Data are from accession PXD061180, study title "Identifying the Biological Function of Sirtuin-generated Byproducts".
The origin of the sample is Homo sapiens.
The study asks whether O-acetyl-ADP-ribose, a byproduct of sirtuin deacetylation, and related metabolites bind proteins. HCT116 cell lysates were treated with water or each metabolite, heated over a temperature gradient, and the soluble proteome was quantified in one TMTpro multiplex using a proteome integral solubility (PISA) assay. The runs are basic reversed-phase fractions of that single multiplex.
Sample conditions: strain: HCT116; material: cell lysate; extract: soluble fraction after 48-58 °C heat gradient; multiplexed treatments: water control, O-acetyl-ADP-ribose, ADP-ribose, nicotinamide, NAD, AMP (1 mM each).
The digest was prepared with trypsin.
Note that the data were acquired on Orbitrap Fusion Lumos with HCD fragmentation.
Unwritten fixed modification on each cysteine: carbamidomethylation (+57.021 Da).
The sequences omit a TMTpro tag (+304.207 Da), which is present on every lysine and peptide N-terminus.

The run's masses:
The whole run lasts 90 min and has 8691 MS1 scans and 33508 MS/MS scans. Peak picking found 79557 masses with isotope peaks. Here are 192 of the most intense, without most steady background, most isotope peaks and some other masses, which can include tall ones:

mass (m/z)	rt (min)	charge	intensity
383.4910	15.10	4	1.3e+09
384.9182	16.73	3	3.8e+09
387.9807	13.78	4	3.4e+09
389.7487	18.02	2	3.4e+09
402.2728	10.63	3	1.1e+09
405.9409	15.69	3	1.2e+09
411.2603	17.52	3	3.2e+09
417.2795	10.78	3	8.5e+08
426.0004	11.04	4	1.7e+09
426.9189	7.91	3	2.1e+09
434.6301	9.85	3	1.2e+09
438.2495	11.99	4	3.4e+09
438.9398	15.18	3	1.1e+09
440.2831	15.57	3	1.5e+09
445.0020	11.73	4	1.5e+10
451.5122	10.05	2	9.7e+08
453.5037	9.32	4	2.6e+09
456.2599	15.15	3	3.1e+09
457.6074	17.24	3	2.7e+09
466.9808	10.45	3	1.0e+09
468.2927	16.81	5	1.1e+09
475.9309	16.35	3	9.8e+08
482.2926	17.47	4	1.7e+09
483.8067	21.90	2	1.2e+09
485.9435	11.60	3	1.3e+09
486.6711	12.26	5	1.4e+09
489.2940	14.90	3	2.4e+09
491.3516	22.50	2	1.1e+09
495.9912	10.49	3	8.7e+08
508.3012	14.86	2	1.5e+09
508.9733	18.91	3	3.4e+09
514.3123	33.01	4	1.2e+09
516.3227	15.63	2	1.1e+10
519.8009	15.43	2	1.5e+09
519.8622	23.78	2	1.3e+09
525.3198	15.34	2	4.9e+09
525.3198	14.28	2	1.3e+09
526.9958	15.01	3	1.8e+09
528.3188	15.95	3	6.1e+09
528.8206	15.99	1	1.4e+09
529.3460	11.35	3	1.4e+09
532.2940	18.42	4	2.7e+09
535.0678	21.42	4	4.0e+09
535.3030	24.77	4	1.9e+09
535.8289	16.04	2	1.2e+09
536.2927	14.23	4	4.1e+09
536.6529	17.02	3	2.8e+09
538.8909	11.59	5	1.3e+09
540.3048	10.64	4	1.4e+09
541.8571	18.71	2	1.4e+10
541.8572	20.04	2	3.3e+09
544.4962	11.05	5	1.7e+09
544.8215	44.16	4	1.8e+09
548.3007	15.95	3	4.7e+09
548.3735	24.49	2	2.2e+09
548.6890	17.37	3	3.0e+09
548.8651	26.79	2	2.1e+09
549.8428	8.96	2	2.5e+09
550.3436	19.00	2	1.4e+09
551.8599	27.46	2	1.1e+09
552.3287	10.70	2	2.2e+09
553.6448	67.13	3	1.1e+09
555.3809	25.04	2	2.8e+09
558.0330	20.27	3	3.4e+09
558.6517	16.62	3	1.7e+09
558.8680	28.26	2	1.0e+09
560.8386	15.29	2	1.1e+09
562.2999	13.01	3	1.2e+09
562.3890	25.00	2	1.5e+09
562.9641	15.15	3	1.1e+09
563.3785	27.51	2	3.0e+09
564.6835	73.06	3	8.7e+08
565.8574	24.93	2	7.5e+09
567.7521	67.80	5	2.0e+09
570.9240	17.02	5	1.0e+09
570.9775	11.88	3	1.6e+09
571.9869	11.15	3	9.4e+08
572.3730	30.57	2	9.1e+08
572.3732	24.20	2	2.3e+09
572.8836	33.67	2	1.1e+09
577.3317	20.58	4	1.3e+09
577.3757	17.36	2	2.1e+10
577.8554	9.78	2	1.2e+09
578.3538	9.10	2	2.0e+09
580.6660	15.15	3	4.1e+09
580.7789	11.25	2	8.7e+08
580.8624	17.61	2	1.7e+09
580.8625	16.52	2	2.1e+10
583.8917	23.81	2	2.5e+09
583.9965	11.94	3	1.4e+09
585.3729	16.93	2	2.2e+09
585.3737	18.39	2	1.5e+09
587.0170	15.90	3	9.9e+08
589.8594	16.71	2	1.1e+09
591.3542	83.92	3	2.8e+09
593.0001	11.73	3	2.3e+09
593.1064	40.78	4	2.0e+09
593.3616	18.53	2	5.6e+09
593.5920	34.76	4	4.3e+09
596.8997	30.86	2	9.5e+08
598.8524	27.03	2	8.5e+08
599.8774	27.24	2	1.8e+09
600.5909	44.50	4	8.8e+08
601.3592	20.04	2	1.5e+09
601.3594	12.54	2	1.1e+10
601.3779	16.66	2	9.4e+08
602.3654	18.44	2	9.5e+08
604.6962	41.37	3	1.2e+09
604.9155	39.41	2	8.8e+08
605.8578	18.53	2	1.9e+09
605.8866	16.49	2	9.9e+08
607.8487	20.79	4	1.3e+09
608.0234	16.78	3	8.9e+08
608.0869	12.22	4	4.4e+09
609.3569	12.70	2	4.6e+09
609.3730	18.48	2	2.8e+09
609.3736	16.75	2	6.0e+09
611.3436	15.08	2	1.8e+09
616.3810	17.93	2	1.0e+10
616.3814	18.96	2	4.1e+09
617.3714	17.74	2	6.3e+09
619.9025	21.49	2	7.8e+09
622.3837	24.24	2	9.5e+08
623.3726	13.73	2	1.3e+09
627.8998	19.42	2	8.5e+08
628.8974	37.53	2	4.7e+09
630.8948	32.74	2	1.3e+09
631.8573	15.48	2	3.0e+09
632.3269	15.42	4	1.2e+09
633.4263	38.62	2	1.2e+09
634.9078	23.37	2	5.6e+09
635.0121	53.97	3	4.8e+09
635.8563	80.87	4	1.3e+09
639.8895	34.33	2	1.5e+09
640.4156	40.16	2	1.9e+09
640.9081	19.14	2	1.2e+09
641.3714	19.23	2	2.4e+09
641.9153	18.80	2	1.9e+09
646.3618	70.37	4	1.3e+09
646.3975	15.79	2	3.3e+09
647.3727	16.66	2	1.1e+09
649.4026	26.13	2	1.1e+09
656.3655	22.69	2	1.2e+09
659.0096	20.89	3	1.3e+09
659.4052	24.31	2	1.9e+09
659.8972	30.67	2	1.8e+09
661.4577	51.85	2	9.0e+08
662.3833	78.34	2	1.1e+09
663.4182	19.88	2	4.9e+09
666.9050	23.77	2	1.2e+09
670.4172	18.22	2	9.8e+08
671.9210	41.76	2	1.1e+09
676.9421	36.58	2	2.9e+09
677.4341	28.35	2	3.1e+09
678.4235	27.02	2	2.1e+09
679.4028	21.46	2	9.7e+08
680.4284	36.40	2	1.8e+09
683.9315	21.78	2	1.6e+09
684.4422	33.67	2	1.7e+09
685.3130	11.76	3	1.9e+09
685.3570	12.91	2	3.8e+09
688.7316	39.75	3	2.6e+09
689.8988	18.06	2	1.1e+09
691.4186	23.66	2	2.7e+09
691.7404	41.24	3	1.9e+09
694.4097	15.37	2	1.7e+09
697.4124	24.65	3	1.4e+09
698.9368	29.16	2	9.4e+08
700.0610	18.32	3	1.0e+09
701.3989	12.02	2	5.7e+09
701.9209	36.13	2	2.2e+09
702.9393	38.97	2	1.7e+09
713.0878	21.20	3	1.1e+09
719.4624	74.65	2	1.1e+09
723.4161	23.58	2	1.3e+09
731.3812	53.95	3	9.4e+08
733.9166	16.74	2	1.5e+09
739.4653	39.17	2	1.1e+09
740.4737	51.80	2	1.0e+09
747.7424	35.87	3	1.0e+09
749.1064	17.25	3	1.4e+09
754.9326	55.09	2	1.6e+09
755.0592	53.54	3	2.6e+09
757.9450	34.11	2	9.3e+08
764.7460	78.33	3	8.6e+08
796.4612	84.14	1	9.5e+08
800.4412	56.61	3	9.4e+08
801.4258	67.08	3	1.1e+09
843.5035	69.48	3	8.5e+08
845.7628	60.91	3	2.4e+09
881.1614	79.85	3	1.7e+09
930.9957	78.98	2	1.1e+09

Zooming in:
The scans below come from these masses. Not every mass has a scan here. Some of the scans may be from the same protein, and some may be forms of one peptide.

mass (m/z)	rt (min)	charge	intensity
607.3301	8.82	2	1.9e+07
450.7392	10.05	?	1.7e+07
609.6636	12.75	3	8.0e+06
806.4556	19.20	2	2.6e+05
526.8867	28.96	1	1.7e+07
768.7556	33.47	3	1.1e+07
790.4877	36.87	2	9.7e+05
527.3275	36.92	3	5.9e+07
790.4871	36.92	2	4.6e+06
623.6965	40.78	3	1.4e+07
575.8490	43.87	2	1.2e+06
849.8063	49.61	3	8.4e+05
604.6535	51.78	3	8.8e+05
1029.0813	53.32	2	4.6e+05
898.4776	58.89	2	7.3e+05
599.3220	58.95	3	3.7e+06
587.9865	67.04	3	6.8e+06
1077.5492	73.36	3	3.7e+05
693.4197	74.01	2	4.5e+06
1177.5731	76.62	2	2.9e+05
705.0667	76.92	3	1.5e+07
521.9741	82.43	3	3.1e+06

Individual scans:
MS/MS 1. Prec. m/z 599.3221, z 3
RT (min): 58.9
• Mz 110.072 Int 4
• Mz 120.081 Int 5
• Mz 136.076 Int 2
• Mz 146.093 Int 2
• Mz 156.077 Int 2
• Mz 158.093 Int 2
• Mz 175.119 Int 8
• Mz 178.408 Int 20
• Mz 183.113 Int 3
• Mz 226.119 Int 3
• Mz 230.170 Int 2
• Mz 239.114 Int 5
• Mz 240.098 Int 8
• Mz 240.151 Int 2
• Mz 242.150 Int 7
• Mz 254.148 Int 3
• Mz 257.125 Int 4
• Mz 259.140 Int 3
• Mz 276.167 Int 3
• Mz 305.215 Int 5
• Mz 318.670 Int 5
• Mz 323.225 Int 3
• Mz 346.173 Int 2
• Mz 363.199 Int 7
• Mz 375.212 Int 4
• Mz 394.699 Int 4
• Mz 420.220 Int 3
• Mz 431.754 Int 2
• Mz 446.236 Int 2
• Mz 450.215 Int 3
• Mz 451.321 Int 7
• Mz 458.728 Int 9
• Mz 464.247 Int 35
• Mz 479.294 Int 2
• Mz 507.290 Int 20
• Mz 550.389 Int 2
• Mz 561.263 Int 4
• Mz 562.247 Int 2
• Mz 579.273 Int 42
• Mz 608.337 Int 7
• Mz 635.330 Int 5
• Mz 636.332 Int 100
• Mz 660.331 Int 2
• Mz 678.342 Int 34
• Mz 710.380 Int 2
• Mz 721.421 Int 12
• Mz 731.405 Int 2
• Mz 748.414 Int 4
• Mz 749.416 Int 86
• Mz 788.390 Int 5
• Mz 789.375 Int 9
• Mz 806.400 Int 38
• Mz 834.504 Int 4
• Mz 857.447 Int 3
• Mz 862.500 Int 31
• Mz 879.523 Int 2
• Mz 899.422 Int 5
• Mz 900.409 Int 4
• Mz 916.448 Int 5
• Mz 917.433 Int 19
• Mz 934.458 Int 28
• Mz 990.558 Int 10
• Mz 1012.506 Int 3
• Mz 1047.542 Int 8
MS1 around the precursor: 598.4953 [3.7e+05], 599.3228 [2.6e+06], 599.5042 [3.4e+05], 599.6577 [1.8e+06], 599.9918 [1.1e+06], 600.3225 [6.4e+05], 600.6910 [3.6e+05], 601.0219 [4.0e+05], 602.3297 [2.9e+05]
Assigned peaks:
* 175.119 = y1+
* 276.167 = y2+
* 363.199 = y3+
* 464.247 = y4+
* 579.273 = y5+
* 678.342 = y6+
* 806.400 = y7+
* 934.458 = y8+
* 1047.542 = y9+
* 507.290 = b1+
* 636.332 = b2+
* 749.416 = b3+
* 862.500 = b4+
* 990.558 = b5+
* 158.093 = y1-NH3+
* 259.140 = y2-NH3+
* 346.173 = y3-NH3+
* 446.236 = y4-H2O+
* 561.263 = y5-H2O+
* 562.247 = y5-NH3+
* 660.331 = y6-H2O+
* 788.390 = y7-H2O+
* 789.375 = y7-NH3+
* 394.699 = y7-H2O++
* 916.448 = y8-H2O+
* 917.433 = y8-NH3+
* 458.728 = y8-H2O++
* 731.405 = b3-H2O+
* 479.294 = a1+
* 608.337 = a2+
* 721.421 = a3+
* 834.504 = a4+
* 242.150 = internal LQ
* 257.125 = internal QQ
* 305.215 = cleaved tag
Proposed sequence: W(+15.99)ELLQQVDTSTR 90%
Protein: Keratin, type II cytoskeletal 1 (KRT1, P04264) (or a close relative), a common contaminant

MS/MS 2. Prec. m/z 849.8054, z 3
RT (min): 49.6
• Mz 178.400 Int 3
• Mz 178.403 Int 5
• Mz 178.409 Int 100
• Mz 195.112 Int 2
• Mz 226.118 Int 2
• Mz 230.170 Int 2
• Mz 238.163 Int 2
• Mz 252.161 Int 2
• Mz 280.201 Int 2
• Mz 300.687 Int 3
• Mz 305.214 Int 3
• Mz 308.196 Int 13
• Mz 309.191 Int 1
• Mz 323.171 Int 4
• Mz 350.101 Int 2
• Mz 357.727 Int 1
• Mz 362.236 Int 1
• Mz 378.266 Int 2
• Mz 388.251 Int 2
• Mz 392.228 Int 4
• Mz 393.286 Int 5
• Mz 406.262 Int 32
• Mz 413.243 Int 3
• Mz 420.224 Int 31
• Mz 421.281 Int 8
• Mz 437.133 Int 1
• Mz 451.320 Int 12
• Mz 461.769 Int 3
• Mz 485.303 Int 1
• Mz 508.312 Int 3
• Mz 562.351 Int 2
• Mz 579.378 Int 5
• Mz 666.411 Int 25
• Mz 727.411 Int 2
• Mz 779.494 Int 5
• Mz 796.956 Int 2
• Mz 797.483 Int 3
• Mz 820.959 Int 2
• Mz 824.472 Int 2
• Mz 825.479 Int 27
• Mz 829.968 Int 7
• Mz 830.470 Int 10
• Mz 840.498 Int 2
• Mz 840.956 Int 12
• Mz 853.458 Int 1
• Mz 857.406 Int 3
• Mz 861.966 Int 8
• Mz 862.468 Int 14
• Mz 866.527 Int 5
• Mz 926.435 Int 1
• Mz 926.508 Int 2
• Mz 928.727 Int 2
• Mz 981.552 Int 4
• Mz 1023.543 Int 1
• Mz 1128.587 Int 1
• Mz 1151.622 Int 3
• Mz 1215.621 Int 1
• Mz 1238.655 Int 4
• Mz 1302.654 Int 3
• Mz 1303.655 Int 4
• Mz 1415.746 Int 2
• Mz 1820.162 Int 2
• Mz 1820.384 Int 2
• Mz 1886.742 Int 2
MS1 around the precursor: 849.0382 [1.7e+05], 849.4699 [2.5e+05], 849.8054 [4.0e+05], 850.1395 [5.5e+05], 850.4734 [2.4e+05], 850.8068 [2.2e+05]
Assigned peaks:
* 451.320 = y1+
* 579.378 = y2+
* 666.411 = y3+
* 779.494 = y4+
* 866.527 = y5+
* 981.552 = y6+
* 1128.587 = y7+
* 1215.621 = y8+
* 1302.654 = y9+
* 1415.746 = y10+
* 861.966 = y13++
* 406.262 = b1+
* 825.479 = b5+
* 562.351 = y2-NH3+
* 1151.622 = y8-CH4SO+
* 1238.655 = y9-CH4SO+
* 829.968 = y13-CH4SO++
* 853.458 = y13-NH3++
* 485.303 = b2-H2O+
* 378.266 = a1+
* 797.483 = a5+
* 308.196 = internal PPL
* 323.171 = internal PPQ
* 350.101 = internal SM(+15.99)D
* 420.224 = internal PPPQ
* 421.281 = internal PPLI
* 437.133 = internal SSM(+15.99)D
* 508.312 = internal PPLIS
* 305.214 = cleaved tag
* 830.470 = y13-CH4SO++ isotope
* 862.468 = y13++ isotope
* 1303.655 = y9+ isotope
Proposed sequence: TPPPQPPLISSM(+15.99)DSISQK 99%
Protein: Ankyrin repeat and SAM domain-containing protein 1A (ANKS1A, Q92625)

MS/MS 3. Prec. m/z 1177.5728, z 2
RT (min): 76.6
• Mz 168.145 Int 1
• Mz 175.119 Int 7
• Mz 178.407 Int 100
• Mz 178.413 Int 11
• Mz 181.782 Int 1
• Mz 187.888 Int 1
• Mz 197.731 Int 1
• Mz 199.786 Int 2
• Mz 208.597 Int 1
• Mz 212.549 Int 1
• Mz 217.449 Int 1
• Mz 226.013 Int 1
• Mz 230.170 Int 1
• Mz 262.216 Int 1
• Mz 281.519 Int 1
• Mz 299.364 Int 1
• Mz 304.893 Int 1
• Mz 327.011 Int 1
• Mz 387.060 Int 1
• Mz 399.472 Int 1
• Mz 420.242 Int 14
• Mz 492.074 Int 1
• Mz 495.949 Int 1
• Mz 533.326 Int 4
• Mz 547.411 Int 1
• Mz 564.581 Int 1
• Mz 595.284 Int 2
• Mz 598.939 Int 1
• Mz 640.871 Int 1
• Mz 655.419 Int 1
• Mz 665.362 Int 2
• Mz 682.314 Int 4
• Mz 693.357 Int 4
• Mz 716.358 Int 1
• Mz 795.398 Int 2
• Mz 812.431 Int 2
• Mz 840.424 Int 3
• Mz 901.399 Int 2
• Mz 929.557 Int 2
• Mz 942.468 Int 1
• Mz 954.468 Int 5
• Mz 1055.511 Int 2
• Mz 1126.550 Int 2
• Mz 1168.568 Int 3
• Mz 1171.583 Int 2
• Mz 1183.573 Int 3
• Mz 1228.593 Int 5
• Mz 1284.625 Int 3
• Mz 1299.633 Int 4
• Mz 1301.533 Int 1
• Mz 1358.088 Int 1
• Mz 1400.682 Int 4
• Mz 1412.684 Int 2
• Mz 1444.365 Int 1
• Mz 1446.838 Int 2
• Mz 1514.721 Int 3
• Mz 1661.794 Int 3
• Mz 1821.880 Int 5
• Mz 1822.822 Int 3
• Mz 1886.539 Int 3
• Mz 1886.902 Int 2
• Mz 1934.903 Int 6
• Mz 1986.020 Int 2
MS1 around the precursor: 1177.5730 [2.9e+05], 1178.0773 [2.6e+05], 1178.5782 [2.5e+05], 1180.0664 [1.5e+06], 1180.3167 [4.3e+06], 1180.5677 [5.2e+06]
Assigned peaks:
* 175.119 = y1+
* 595.284 = y5+
* 682.314 = y6+
* 795.398 = y7+
* 942.468 = y8+
* 1171.583 = y10+
* 1228.593 = y11+
* 1299.633 = y12+
* 1400.682 = y13+
* 1514.721 = y14+
* 1661.794 = y15+
* 1934.903 = y17+
* 420.242 = b1+
* 533.326 = b2+
* 693.357 = b3+
* 840.424 = b4+
* 954.468 = b5+
* 1055.511 = b6+
* 1126.550 = b7+
* 1183.573 = b8+
* 1284.625 = b9+
* 1412.684 = b10+
* 665.362 = a3+
* 812.431 = a4+
* 1168.568 = precursor-H2O++
Proposed sequence: DICFNTAGTQFLSAAYDR 99%
Protein: Pre-mRNA-processing factor 17 (CDC40, O60508)

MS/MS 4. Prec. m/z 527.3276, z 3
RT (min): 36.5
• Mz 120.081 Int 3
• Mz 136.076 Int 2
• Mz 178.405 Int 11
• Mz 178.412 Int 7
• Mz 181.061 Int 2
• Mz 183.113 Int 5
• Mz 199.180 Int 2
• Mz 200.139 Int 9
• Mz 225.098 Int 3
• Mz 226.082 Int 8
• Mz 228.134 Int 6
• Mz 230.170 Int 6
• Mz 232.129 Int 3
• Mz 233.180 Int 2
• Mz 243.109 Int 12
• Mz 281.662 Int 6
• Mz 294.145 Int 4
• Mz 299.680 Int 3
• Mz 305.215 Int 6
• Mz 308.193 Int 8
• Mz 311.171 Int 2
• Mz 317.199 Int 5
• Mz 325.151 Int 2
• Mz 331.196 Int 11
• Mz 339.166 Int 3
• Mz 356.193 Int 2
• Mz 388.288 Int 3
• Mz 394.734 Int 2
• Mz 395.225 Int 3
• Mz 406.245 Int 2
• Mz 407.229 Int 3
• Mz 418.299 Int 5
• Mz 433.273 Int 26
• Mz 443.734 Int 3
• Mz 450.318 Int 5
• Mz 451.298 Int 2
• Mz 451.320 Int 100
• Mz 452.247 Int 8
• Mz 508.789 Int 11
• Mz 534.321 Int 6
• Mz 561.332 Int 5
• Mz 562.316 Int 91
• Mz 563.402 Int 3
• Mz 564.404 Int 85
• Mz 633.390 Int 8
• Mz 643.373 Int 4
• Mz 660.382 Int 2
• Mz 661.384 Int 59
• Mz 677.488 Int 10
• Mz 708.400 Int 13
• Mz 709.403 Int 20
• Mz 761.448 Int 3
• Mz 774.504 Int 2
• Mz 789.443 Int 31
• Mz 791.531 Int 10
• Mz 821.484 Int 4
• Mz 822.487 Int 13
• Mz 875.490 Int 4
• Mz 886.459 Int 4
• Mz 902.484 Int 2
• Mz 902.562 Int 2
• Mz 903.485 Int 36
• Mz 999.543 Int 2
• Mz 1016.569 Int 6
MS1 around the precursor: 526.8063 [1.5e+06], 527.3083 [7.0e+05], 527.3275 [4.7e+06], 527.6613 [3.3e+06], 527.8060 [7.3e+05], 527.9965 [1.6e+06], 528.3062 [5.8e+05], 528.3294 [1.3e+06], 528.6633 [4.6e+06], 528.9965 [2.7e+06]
Assigned peaks:
* 451.320 = y1+
* 564.404 = y2+
* 677.488 = y3+
* 791.531 = y4+
* 433.273 = b1+
* 562.316 = b2+
* 661.384 = b3+
* 789.443 = b4+
* 903.485 = b5+
* 1016.569 = b6+
* 774.504 = y4-NH3+
* 902.562 = y5-NH3+
* 643.373 = b3-H2O+
* 886.459 = b5-NH3+
* 999.543 = b6-NH3+
* 534.321 = a2+
* 633.390 = a3+
* 761.448 = a4+
* 875.490 = a5+
* 200.139 = internal VQ-CO
* 228.134 = internal VQ
* 243.109 = internal QN
* 356.193 = internal QNL
* 305.215 = cleaved tag
Proposed sequence: QEVQNLIK 99%
Protein: Dihydropyrimidinase-related protein 3 (DPYSL3, Q14195)

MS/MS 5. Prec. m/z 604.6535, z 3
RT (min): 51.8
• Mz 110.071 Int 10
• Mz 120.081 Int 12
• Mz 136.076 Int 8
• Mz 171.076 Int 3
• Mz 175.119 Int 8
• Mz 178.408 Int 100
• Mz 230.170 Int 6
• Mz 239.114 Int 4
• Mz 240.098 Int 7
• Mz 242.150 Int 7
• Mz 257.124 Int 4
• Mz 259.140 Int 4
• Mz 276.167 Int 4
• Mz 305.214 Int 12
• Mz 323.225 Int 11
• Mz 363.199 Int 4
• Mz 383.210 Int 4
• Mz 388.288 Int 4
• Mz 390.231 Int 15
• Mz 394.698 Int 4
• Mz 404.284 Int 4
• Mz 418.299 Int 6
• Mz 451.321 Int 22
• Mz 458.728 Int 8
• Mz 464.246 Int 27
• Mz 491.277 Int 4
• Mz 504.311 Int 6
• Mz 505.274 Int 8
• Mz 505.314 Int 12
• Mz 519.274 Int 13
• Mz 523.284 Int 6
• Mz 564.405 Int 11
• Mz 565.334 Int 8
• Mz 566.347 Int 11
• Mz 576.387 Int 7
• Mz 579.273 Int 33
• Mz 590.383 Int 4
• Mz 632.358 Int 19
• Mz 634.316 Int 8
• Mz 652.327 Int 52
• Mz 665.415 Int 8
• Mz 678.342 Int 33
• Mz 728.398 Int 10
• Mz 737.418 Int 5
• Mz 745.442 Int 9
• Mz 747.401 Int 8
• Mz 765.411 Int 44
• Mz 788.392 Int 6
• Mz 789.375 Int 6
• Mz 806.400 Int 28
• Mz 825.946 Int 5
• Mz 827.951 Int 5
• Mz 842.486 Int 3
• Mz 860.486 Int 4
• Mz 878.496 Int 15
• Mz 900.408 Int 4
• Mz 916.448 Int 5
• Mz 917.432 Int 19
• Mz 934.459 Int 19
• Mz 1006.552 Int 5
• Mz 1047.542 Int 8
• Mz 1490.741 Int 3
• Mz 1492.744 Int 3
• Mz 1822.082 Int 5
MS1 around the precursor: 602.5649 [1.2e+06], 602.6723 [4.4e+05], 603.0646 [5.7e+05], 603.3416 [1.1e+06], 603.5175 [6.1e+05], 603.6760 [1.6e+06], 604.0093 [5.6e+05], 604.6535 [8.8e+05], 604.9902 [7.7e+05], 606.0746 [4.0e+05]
Against scan 1, the neutral mass is about 15.99 Da heavier. Recurring here: scan 1's y2+, y3+, y4+, y5+, y6+, y7+, y8+ and y9+. Shifted by that mass: scan 1's b1+ to 523.284, b2+ to 652.327, b3+ to 765.411, b4+ to 878.496, b5+ to 1006.552.
Assigned peaks:
* 175.119 = y1+
* 276.167 = y2+
* 363.199 = y3+
* 464.246 = y4+
* 579.273 = y5+
* 678.342 = y6+
* 806.400 = y7+
* 934.459 = y8+
* 1047.542 = y9+
* 523.284 = b1+
* 652.327 = b2+
* 765.411 = b3+
* 878.496 = b4+
* 1006.552 = b5+
* 259.140 = y2-NH3+
* 788.392 = y7-H2O+
* 789.375 = y7-NH3+
* 394.698 = y7-H2O++
* 916.448 = y8-H2O+
* 917.432 = y8-NH3+
* 458.728 = y8-H2O++
* 634.316 = b2-H2O+
* 747.401 = b3-H2O+
* 860.486 = b4-H2O+
* 737.418 = a3+
* 242.150 = internal LQ
* 257.124 = internal QQ
* 305.214 = cleaved tag
Proposed sequence: W(+31.99)ELLQQVDTSTR 90%
Protein: Keratin, type II cytoskeletal 1 (KRT1, P04264) (or a close relative), a common contaminant

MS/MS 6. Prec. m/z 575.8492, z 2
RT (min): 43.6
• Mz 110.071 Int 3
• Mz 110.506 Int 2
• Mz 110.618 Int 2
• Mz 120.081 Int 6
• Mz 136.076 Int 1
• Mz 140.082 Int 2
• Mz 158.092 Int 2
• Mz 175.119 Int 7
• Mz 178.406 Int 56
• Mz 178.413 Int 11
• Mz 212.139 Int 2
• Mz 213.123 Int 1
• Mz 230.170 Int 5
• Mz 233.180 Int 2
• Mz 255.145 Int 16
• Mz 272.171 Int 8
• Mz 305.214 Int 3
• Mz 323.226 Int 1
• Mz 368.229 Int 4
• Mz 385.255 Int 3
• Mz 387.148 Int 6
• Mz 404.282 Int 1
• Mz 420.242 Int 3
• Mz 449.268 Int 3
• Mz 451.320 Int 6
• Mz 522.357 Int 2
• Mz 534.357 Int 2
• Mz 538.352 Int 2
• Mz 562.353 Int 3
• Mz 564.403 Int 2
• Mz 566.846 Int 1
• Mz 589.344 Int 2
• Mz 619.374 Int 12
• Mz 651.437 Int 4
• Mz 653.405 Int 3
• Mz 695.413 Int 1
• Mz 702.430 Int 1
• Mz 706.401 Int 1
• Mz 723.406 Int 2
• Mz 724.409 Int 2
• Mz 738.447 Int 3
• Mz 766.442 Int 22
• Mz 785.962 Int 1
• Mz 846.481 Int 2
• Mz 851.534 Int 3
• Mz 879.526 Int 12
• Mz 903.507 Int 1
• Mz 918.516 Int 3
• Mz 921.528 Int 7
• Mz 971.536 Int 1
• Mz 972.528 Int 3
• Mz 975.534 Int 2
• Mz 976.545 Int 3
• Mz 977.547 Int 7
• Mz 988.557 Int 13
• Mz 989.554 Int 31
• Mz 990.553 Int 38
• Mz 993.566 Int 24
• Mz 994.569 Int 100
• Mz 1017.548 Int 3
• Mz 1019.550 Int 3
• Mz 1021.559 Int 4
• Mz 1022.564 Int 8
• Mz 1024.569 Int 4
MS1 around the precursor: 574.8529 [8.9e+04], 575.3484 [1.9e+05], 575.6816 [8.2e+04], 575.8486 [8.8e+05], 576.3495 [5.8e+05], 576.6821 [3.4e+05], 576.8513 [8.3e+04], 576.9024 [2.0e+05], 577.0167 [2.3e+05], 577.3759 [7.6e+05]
Assigned peaks:
* 175.119 = y1+
* 272.171 = y2+
* 385.255 = y3+
* 589.344 = y5+
* 702.430 = y6+
* 449.268 = b2+
* 562.353 = b3+
* 619.374 = b4+
* 766.442 = b5+
* 879.526 = b6+
* 158.092 = y1-NH3+
* 255.145 = y2-NH3+
* 368.229 = y3-NH3+
* 534.357 = a3+
* 738.447 = a5+
* 851.534 = a6+
* 566.846 = precursor-H2O++
* 120.081 = imm. F
* 305.214 = cleaved tag
Proposed sequence: GSLGFLPR 99%
Protein: Large ribosomal subunit protein uL3 (RPL3, P39023)

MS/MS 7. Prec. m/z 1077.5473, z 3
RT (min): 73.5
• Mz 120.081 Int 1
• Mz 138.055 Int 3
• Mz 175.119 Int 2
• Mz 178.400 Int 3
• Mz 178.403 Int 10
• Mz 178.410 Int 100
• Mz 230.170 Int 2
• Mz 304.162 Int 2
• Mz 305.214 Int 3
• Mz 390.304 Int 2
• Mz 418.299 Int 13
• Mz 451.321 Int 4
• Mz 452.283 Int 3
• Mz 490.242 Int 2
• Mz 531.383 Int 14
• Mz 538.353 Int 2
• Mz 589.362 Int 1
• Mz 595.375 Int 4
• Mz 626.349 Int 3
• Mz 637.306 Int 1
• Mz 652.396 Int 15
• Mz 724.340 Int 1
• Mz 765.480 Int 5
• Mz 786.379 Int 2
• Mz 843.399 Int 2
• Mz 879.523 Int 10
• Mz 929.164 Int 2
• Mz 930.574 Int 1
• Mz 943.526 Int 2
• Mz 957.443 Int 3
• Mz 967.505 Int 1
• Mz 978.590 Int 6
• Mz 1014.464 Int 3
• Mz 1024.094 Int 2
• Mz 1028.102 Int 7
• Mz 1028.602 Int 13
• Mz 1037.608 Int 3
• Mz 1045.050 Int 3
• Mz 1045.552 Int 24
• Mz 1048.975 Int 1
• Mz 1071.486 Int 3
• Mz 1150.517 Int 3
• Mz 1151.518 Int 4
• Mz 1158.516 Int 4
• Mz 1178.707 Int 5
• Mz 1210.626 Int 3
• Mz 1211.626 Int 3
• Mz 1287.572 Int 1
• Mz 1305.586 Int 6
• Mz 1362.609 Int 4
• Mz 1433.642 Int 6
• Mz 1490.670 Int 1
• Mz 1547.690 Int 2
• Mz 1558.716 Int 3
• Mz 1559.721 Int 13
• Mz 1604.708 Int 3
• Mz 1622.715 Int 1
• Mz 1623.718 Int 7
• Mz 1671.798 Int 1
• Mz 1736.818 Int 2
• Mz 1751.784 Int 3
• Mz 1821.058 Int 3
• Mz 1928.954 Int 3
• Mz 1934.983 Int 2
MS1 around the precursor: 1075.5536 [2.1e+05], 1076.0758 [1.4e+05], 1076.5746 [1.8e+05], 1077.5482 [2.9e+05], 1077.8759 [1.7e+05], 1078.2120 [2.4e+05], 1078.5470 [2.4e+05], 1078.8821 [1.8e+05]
Assigned peaks:
* 451.321 = y1+
* 538.353 = y2+
* 595.375 = y3+
* 652.396 = y4+
* 765.480 = y5+
* 879.523 = y6+
* 978.590 = y7+
* 1178.707 = y9+
* 452.283 = b1+
* 626.349 = b3+
* 786.379 = b4+
* 843.399 = b5+
* 957.443 = b7+
* 1014.464 = b8+
* 1071.486 = b9+
* 1158.516 = b10+
* 1305.586 = b11+
* 1362.609 = b12+
* 1433.642 = b13+
* 1490.670 = b14+
* 1547.690 = b15+
* 1604.708 = b16+
* 1751.784 = b17+
* 1287.572 = b11-H2O+
* 120.081 = imm. F
* 305.214 = cleaved tag
Proposed sequence: FSSCGGGGGSFGAGGGFGSRSLVNLGGSK selected as M+1 99%
Protein: Keratin, type II cytoskeletal 1 (KRT1, P04264) (or a close relative), a common contaminant

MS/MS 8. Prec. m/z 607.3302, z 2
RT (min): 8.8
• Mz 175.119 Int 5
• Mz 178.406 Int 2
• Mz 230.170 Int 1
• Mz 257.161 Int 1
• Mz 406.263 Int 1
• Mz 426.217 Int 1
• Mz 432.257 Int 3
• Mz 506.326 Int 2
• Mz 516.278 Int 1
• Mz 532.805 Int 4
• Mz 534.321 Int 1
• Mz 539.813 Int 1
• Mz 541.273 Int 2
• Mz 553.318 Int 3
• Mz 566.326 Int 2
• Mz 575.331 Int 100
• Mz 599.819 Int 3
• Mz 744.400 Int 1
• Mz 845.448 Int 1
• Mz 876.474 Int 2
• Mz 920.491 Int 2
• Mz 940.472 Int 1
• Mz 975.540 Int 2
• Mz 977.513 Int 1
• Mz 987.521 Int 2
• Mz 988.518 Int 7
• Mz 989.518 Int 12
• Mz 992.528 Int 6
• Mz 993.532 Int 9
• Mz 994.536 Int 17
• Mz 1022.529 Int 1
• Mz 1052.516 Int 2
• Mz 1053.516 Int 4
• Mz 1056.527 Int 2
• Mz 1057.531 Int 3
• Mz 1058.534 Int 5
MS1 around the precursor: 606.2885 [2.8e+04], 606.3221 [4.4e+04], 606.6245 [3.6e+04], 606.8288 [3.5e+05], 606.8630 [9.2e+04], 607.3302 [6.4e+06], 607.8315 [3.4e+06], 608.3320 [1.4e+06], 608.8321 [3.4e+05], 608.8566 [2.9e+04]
Assigned peaks:
* 175.119 = y1+
* 432.257 = y4+
* 406.263 = b1+
* 534.321 = b2+
* 940.472 = b6+
* 257.161 = y2-NH3+
* 516.278 = y5-NH3+
* 744.400 = y7-CH4SO+
* 876.474 = b6-CH4SO+
* 975.540 = b7-CH4SO+
* 506.326 = a2+
* 575.331 = precursor-CH4SO++
Proposed sequence: TQM(+15.99)TSAVR 90%
Protein: DNA-dependent protein kinase catalytic subunit (PRKDC, P78527)

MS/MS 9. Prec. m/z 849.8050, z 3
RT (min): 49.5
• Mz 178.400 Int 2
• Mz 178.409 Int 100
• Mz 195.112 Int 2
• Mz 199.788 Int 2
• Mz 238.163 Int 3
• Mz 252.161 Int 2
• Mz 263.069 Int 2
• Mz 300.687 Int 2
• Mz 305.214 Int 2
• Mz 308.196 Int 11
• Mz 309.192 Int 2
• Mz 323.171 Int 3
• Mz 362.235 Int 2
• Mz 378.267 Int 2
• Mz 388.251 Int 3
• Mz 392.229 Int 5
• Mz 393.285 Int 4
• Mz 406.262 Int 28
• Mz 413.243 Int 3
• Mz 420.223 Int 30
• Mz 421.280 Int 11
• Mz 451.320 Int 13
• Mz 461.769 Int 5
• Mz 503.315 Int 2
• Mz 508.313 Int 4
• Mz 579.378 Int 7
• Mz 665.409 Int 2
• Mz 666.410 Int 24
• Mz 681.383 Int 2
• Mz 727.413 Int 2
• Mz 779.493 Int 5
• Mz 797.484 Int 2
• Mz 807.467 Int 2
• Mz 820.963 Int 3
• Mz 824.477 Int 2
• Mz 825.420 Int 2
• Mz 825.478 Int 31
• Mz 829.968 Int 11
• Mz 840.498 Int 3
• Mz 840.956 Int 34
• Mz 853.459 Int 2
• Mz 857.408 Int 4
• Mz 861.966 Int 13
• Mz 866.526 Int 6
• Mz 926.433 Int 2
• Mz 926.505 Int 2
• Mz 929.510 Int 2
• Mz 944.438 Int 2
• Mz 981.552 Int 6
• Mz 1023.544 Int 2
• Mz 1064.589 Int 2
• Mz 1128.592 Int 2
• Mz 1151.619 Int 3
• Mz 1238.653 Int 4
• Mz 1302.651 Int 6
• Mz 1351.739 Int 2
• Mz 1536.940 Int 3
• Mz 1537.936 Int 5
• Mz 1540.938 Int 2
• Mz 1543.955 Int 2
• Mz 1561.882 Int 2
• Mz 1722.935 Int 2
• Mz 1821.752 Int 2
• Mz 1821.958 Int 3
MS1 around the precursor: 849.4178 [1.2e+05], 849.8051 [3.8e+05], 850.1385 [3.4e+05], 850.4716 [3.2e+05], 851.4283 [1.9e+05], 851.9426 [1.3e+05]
The same precursor as scan 2 and at about the same time. Shared peaks include that scan's y2+, y3+, y4+, y5+, y6+, y7+, y9+ and y13++.
Assigned peaks:
* 451.320 = y1+
* 579.378 = y2+
* 666.410 = y3+
* 779.493 = y4+
* 866.526 = y5+
* 981.552 = y6+
* 1128.592 = y7+
* 1302.651 = y9+
* 1722.935 = y13+
* 861.966 = y13++
* 406.262 = b1+
* 503.315 = b2+
* 825.478 = b5+
* 1064.589 = y7-CH4SO+
* 1151.619 = y8-CH4SO+
* 1238.653 = y9-CH4SO+
* 1351.739 = y10-CH4SO+
* 1561.882 = y12-CH4SO+
* 829.968 = y13-CH4SO++
* 853.459 = y13-NH3++
* 807.467 = b5-H2O+
* 378.267 = a1+
* 797.484 = a5+
* 308.196 = internal PPL
* 323.171 = internal PPQ
* 420.223 = internal PPPQ
* 421.280 = internal PPLI
* 508.313 = internal PPLIS
* 305.214 = cleaved tag
Proposed sequence: TPPPQPPLISSM(+15.99)DSISQK 99%
Protein: Ankyrin repeat and SAM domain-containing protein 1A (ANKS1A, Q92625)

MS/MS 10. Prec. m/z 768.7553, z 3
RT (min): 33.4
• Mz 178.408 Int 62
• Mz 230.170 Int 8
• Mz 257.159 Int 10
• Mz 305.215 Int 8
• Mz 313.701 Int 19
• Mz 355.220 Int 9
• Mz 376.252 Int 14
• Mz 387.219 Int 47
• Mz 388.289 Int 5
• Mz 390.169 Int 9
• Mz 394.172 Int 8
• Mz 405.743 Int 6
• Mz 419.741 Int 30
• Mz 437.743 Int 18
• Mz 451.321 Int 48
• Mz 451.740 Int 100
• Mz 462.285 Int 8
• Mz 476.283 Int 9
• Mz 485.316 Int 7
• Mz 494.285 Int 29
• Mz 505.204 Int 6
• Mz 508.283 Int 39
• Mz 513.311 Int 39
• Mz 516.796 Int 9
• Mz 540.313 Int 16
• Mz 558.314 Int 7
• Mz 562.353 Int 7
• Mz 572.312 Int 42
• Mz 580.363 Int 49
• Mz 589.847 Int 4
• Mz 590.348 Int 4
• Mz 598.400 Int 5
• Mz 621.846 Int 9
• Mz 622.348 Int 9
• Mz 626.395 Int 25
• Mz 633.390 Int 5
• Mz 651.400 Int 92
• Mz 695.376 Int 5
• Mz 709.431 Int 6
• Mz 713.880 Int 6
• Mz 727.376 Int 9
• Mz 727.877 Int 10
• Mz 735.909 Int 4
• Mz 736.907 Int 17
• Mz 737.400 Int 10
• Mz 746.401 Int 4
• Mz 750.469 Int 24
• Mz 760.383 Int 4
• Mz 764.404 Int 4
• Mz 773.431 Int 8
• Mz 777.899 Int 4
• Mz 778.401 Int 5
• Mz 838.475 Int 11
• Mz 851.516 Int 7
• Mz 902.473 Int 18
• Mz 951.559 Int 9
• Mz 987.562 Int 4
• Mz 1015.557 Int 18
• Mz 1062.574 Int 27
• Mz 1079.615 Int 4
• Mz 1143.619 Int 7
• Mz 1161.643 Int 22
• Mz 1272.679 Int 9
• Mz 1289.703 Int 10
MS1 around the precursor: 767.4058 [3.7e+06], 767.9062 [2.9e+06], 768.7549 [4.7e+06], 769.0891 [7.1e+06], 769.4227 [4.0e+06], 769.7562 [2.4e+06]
Assigned peaks:
* 451.321 = y1+
* 580.363 = y2+
* 651.400 = y3+
* 750.469 = y4+
* 851.516 = y5+
* 1062.574 = y8+
* 1161.643 = y9+
* 1289.703 = y10+
* 376.252 = b1+
* 513.311 = b2+
* 257.159 = b2++
* 626.395 = b3+
* 313.701 = b3++
* 773.431 = b4+
* 387.219 = b4++
* 902.473 = b5+
* 451.740 = b5++
* 1015.557 = b6+
* 508.283 = b6++
* 1143.619 = b7+
* 572.312 = b7++
* 621.846 = b8++
* 727.376 = b11++
* 777.899 = b12++
* 562.353 = y2-H2O+
* 633.390 = y3-H2O+
* 1272.679 = y10-NH3+
* 709.431 = b4-CH4SO+
* 838.475 = b5-CH4SO+
* 951.559 = b6-CH4SO+
* 1079.615 = b7-CH4SO+
* 485.316 = a2+
* 598.400 = a3+
* 987.562 = a6+
* 390.169 = internal LM(+15.99)E
* 305.215 = cleaved tag
* 622.348 = b8++ isotope
* 727.877 = b11++ isotope
* 778.401 = b12++ isotope
Proposed sequence: AHLM(+15.99)EIQVN(-17.03)GGTVAEK 70%; or something unlisted 30%
Protein: Large ribosomal subunit protein uL3 (RPL3, P39023), if the peptide is right

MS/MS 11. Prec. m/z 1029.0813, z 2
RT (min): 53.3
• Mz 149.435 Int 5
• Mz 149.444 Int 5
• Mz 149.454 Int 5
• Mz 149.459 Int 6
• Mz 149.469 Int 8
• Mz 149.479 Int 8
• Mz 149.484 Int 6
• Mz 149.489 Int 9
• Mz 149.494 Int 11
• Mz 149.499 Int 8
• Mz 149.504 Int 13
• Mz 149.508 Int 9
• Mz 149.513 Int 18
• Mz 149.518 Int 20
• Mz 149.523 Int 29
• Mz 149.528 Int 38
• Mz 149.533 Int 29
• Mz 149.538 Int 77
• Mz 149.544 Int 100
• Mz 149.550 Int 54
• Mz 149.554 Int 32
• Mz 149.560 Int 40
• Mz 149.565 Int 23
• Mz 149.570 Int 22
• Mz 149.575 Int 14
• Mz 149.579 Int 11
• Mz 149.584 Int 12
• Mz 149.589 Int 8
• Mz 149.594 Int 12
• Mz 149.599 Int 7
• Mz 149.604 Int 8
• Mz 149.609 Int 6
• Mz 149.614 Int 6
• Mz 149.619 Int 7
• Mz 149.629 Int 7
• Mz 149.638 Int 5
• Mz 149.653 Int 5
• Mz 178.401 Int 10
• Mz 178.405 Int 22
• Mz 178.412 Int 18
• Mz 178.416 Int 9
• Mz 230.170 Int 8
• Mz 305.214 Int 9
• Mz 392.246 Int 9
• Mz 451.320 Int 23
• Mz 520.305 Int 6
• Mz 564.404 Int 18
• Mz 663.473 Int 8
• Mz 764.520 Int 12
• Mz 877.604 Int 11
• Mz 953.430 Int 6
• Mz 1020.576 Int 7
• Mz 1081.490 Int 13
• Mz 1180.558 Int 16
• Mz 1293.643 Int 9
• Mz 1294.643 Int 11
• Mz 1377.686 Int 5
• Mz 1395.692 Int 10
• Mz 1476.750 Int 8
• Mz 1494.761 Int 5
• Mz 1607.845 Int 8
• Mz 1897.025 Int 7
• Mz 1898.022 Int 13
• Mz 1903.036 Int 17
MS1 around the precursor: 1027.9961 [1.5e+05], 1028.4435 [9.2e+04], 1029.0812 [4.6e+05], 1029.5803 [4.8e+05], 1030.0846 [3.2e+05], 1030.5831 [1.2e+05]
Assigned peaks:
* 451.320 = y1+
* 564.404 = y2+
* 663.473 = y3+
* 764.520 = y4+
* 877.604 = y5+
* 392.246 = b1+
* 520.305 = b2+
* 953.430 = b6+
* 1081.490 = b7+
* 1180.558 = b8+
* 1293.643 = b9+
* 1020.576 = precursor-NH3++
* 305.214 = cleaved tag
* 1294.643 = b9+ isotope
Proposed sequence: SQGCSEQVLTVLK 99%
Protein: DNA-dependent protein kinase catalytic subunit (PRKDC, P78527)

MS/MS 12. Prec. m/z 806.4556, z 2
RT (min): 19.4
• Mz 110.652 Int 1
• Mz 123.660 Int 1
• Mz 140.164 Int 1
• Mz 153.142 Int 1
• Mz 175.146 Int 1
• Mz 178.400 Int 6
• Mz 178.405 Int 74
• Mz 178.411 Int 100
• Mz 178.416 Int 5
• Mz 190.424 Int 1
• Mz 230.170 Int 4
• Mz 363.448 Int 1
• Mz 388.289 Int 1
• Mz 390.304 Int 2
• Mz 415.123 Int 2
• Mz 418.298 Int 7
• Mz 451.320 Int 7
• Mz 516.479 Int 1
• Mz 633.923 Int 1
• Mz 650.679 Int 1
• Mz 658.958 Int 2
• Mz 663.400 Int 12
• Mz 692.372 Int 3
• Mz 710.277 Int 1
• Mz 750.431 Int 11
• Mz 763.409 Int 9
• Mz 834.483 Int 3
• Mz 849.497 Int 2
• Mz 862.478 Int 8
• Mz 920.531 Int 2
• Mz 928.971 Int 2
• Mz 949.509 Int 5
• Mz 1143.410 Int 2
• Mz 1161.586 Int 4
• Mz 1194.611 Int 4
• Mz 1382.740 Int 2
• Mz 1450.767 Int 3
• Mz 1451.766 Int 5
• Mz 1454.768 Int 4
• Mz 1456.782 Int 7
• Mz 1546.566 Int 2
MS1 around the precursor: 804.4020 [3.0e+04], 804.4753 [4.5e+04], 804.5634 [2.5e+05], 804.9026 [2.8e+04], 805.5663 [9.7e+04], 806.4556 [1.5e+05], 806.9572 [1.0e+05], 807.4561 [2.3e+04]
Assigned peaks:
* 451.320 = y1+
* 663.400 = y3+
* 750.431 = y4+
* 849.497 = y5+
* 920.531 = y6+
* 1194.611 = y8+
* 418.298 = b1+
* 692.372 = b3+
* 763.409 = b4+
* 862.478 = b5+
* 949.509 = b6+
* 1161.586 = b8+
* 390.304 = a1+
* 834.483 = a5+
Proposed sequence: ICNAVSPDK 99%
Protein: Bifunctional methylenetetrahydrofolate dehydrogenase/cyclohydrolase, mitochondrial (MTHFD2, P13995)

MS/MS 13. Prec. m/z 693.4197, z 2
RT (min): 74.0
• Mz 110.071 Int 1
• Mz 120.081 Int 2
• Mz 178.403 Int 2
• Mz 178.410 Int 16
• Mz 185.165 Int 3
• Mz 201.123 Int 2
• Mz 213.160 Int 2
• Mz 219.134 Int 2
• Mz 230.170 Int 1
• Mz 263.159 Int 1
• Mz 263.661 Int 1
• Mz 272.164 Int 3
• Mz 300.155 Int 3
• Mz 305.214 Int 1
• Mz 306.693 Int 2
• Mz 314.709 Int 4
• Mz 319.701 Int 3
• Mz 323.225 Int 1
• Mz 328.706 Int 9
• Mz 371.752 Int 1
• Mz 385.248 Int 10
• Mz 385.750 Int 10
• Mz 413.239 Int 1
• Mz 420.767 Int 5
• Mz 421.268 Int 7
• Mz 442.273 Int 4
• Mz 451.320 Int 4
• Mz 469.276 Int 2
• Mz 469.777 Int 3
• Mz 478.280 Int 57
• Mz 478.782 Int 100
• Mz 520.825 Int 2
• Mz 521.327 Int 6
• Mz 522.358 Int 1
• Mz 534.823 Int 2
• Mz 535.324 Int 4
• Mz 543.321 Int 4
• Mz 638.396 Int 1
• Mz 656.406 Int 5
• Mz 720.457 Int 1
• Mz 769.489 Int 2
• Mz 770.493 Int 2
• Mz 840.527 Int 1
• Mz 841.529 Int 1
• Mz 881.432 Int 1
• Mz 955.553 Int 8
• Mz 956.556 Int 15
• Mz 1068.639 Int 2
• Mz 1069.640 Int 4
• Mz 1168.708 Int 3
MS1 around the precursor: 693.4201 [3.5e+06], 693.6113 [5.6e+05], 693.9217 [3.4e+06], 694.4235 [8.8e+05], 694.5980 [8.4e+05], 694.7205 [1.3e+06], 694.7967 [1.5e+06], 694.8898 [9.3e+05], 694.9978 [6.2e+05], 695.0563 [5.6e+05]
Assigned peaks:
* 219.134 = y2+
* 442.273 = b1+
* 543.321 = b2+
* 656.406 = b3+
* 769.489 = b4+
* 840.527 = b5+
* 420.767 = b5++
* 955.553 = b6+
* 478.280 = b6++
* 1068.639 = b7+
* 534.823 = b7++
* 201.123 = y2-H2O+
* 638.396 = b3-H2O+
* 469.276 = b6-H2O++
* 300.155 = internal LAD
* 413.239 = internal ILAD
* 110.071 = imm. H
* 305.214 = cleaved tag
Proposed sequence: HTILADIVIS 99%
Protein: Bifunctional methylenetetrahydrofolate dehydrogenase/cyclohydrolase, mitochondrial (MTHFD2, P13995)

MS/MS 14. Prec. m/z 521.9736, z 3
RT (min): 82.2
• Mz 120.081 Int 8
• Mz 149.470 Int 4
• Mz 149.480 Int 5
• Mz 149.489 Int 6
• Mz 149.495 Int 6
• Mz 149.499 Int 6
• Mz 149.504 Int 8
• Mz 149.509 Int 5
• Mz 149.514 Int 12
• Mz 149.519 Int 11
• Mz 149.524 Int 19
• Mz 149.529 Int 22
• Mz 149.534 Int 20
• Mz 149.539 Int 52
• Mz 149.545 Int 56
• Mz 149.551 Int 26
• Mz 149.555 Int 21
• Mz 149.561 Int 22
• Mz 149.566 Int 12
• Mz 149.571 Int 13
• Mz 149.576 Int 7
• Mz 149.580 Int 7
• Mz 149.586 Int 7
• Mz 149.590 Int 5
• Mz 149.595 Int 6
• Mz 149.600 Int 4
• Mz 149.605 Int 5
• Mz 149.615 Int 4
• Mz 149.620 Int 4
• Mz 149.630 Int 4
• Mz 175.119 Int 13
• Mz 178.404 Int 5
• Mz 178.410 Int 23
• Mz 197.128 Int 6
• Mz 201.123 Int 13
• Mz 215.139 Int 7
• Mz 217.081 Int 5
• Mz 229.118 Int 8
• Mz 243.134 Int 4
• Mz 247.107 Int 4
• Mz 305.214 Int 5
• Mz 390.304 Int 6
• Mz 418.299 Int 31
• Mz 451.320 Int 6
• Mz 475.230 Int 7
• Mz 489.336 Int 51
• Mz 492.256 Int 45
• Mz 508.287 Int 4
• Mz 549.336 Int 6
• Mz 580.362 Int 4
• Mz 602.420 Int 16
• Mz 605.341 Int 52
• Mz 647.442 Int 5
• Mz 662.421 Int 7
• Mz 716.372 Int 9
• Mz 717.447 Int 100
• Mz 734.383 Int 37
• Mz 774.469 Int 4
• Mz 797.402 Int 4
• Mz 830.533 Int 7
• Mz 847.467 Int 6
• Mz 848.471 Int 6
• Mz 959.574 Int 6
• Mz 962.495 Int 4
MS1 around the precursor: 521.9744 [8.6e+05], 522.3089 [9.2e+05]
Assigned peaks:
* 175.119 = y1+
* 492.256 = y4+
* 605.341 = y5+
* 734.383 = y6+
* 847.467 = y7+
* 962.495 = y8+
* 418.299 = b1+
* 489.336 = b2+
* 602.420 = b3+
* 717.447 = b4+
* 830.533 = b5+
* 959.574 = b6+
* 475.230 = y4-NH3+
* 716.372 = y6-H2O+
* 390.304 = a1+
* 201.123 = internal LD-CO
* 215.139 = internal IE-CO
* 229.118 = internal LD
* 243.134 = internal IE
* 247.107 = internal T(-18.01)Y
* 305.214 = cleaved tag
* 848.471 = y7+ isotope
Proposed sequence: LALDIEIAT(-18.01)YR 45%; or LALDLEIAT(-18.01)YR 45%
The sequence fits with Ile and with Leu.
Protein: Keratin, type II cytoskeletal 1 (KRT1, P04264) (or a close relative), a common contaminant

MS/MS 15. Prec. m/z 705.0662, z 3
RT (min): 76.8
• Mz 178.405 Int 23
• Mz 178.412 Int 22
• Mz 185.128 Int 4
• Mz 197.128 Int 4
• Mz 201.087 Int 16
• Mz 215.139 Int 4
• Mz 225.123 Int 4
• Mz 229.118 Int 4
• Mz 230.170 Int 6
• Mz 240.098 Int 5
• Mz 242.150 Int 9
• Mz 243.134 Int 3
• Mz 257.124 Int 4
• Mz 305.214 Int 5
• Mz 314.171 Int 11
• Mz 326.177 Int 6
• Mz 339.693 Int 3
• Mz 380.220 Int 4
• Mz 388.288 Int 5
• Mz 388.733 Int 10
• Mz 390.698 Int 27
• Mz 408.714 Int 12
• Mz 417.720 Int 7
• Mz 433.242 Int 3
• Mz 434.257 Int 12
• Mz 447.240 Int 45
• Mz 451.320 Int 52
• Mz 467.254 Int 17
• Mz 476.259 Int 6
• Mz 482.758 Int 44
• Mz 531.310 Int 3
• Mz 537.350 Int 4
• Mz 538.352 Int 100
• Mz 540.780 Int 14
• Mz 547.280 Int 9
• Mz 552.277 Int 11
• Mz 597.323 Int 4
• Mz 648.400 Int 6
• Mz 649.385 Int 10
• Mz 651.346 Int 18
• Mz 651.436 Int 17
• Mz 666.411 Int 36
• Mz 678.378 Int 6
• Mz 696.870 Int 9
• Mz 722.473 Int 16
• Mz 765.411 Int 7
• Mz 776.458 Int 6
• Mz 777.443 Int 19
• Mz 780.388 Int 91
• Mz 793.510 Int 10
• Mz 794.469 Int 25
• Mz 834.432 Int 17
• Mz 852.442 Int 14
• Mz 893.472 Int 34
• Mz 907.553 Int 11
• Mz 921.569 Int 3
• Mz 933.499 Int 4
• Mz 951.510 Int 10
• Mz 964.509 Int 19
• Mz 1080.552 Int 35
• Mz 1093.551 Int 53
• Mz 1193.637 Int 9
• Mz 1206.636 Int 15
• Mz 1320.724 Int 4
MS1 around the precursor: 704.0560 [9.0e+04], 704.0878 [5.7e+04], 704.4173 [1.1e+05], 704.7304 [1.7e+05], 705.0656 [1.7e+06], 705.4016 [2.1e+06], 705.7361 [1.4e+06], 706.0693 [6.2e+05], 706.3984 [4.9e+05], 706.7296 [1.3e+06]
Assigned peaks:
* 451.320 = y1+
* 538.352 = y2+
* 666.411 = y3+
* 794.469 = y4+
* 907.553 = y5+
* 552.277 = b2+
* 651.346 = b3+
* 780.388 = b4+
* 893.472 = b5+
* 964.509 = b6+
* 1093.551 = b7+
* 1206.636 = b8+
* 648.400 = y3-H2O+
* 649.385 = y3-NH3+
* 776.458 = y4-H2O+
* 777.443 = y4-NH3+
* 388.733 = y4-H2O++
* 185.128 = internal IA
* 201.087 = internal AE
* 215.139 = internal EI-CO
* 225.123 = internal EI-H2O
* 229.118 = internal VE
* 242.150 = internal LQ
* 243.134 = internal EI
* 257.124 = internal QQ
* 314.171 = internal EIA
* 305.214 = cleaved tag
Proposed sequence: SCVEIAELLQQSK 99%
Protein: Proteasome activator complex subunit 4 (PSME4, Q14997)

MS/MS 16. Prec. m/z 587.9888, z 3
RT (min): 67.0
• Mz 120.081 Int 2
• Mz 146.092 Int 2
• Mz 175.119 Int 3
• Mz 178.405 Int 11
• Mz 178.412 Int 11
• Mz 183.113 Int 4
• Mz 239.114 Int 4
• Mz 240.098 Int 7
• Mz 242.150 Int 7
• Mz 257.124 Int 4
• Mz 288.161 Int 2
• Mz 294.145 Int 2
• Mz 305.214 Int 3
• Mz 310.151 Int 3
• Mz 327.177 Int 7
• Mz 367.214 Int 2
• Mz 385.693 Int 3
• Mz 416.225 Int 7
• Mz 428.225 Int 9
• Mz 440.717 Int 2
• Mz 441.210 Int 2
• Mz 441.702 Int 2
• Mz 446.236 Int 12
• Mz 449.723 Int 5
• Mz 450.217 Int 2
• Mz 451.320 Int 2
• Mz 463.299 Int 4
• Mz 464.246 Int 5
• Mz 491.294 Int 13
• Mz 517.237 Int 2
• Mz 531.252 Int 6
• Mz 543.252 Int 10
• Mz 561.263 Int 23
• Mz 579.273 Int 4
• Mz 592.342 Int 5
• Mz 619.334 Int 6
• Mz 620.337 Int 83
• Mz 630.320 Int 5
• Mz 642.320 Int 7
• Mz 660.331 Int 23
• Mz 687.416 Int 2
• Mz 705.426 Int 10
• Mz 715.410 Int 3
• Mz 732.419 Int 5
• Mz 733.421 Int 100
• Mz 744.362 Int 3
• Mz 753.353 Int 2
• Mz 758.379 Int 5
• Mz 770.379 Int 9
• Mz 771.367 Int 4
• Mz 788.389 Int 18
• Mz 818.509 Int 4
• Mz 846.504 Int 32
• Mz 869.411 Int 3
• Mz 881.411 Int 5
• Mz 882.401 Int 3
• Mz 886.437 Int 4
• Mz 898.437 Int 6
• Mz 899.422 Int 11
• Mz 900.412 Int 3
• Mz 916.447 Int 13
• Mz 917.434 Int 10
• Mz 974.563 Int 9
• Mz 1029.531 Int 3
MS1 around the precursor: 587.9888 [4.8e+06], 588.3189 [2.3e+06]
Assigned peaks: nothing assigned
Proposed sequence: no confident match

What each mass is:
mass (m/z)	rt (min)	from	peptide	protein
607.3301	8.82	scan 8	TQM(+15.99)TSAVR	PRKDC
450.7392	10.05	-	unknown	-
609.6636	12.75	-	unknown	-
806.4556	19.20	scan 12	ICNAVSPDK	MTHFD2
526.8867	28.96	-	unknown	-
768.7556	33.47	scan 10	AHLM(+15.99)EIQVN(-17.03)GGTVAEK (uncertain)	RPL3, if the peptide is right
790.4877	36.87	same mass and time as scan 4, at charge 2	QEVQNLIK	DPYSL3
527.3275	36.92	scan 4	QEVQNLIK	DPYSL3
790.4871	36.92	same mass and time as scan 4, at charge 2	QEVQNLIK	DPYSL3
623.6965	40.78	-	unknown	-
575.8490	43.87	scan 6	GSLGFLPR	RPL3
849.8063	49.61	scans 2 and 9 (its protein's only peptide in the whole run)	TPPPQPPLISSM(+15.99)DSISQK	ANKS1A (rests on one peptide)
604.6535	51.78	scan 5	W(+31.99)ELLQQVDTSTR	KRT1 (or a close relative), a contaminant
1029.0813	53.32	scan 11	SQGCSEQVLTVLK	PRKDC
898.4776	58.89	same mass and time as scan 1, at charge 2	W(+15.99)ELLQQVDTSTR	KRT1 (or a close relative), a contaminant
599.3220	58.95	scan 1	W(+15.99)ELLQQVDTSTR	KRT1 (or a close relative), a contaminant
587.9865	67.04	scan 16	unknown	-
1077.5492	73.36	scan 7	FSSCGGGGGSFGAGGGFGSRSLVNLGGSK selected as M+1	KRT1 (or a close relative), a contaminant
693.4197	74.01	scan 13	HTILADIVIS	MTHFD2
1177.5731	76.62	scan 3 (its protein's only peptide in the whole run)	DICFNTAGTQFLSAAYDR	CDC40 (rests on one peptide)
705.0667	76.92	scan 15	SCVEIAELLQQSK	PSME4
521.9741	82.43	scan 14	LALDIEIAT(-18.01)YR (I or L uncertain)	KRT1 (or a close relative), a contaminant

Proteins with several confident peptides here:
- Scans 1, 5, 7 and 14: 3 peptides of Keratin, type II cytoskeletal 1 (KRT1, P04264), a common contaminant. These scans cover residues 46-74, 212-223 and 473-483 of its 644 residues. 1 of the peptides could also come from a close relative.
- Scans 8 and 11: 2 peptides of DNA-dependent protein kinase catalytic subunit (PRKDC, P78527). These scans cover residues 206-213 and 3290-3302 of its 4128 residues.
- Scans 12 and 13: 2 peptides of Bifunctional methylenetetrahydrofolate dehydrogenase/cyclohydrolase, mitochondrial (MTHFD2, P13995). These scans cover residues 144-152 and 243-252 of its 350 residues.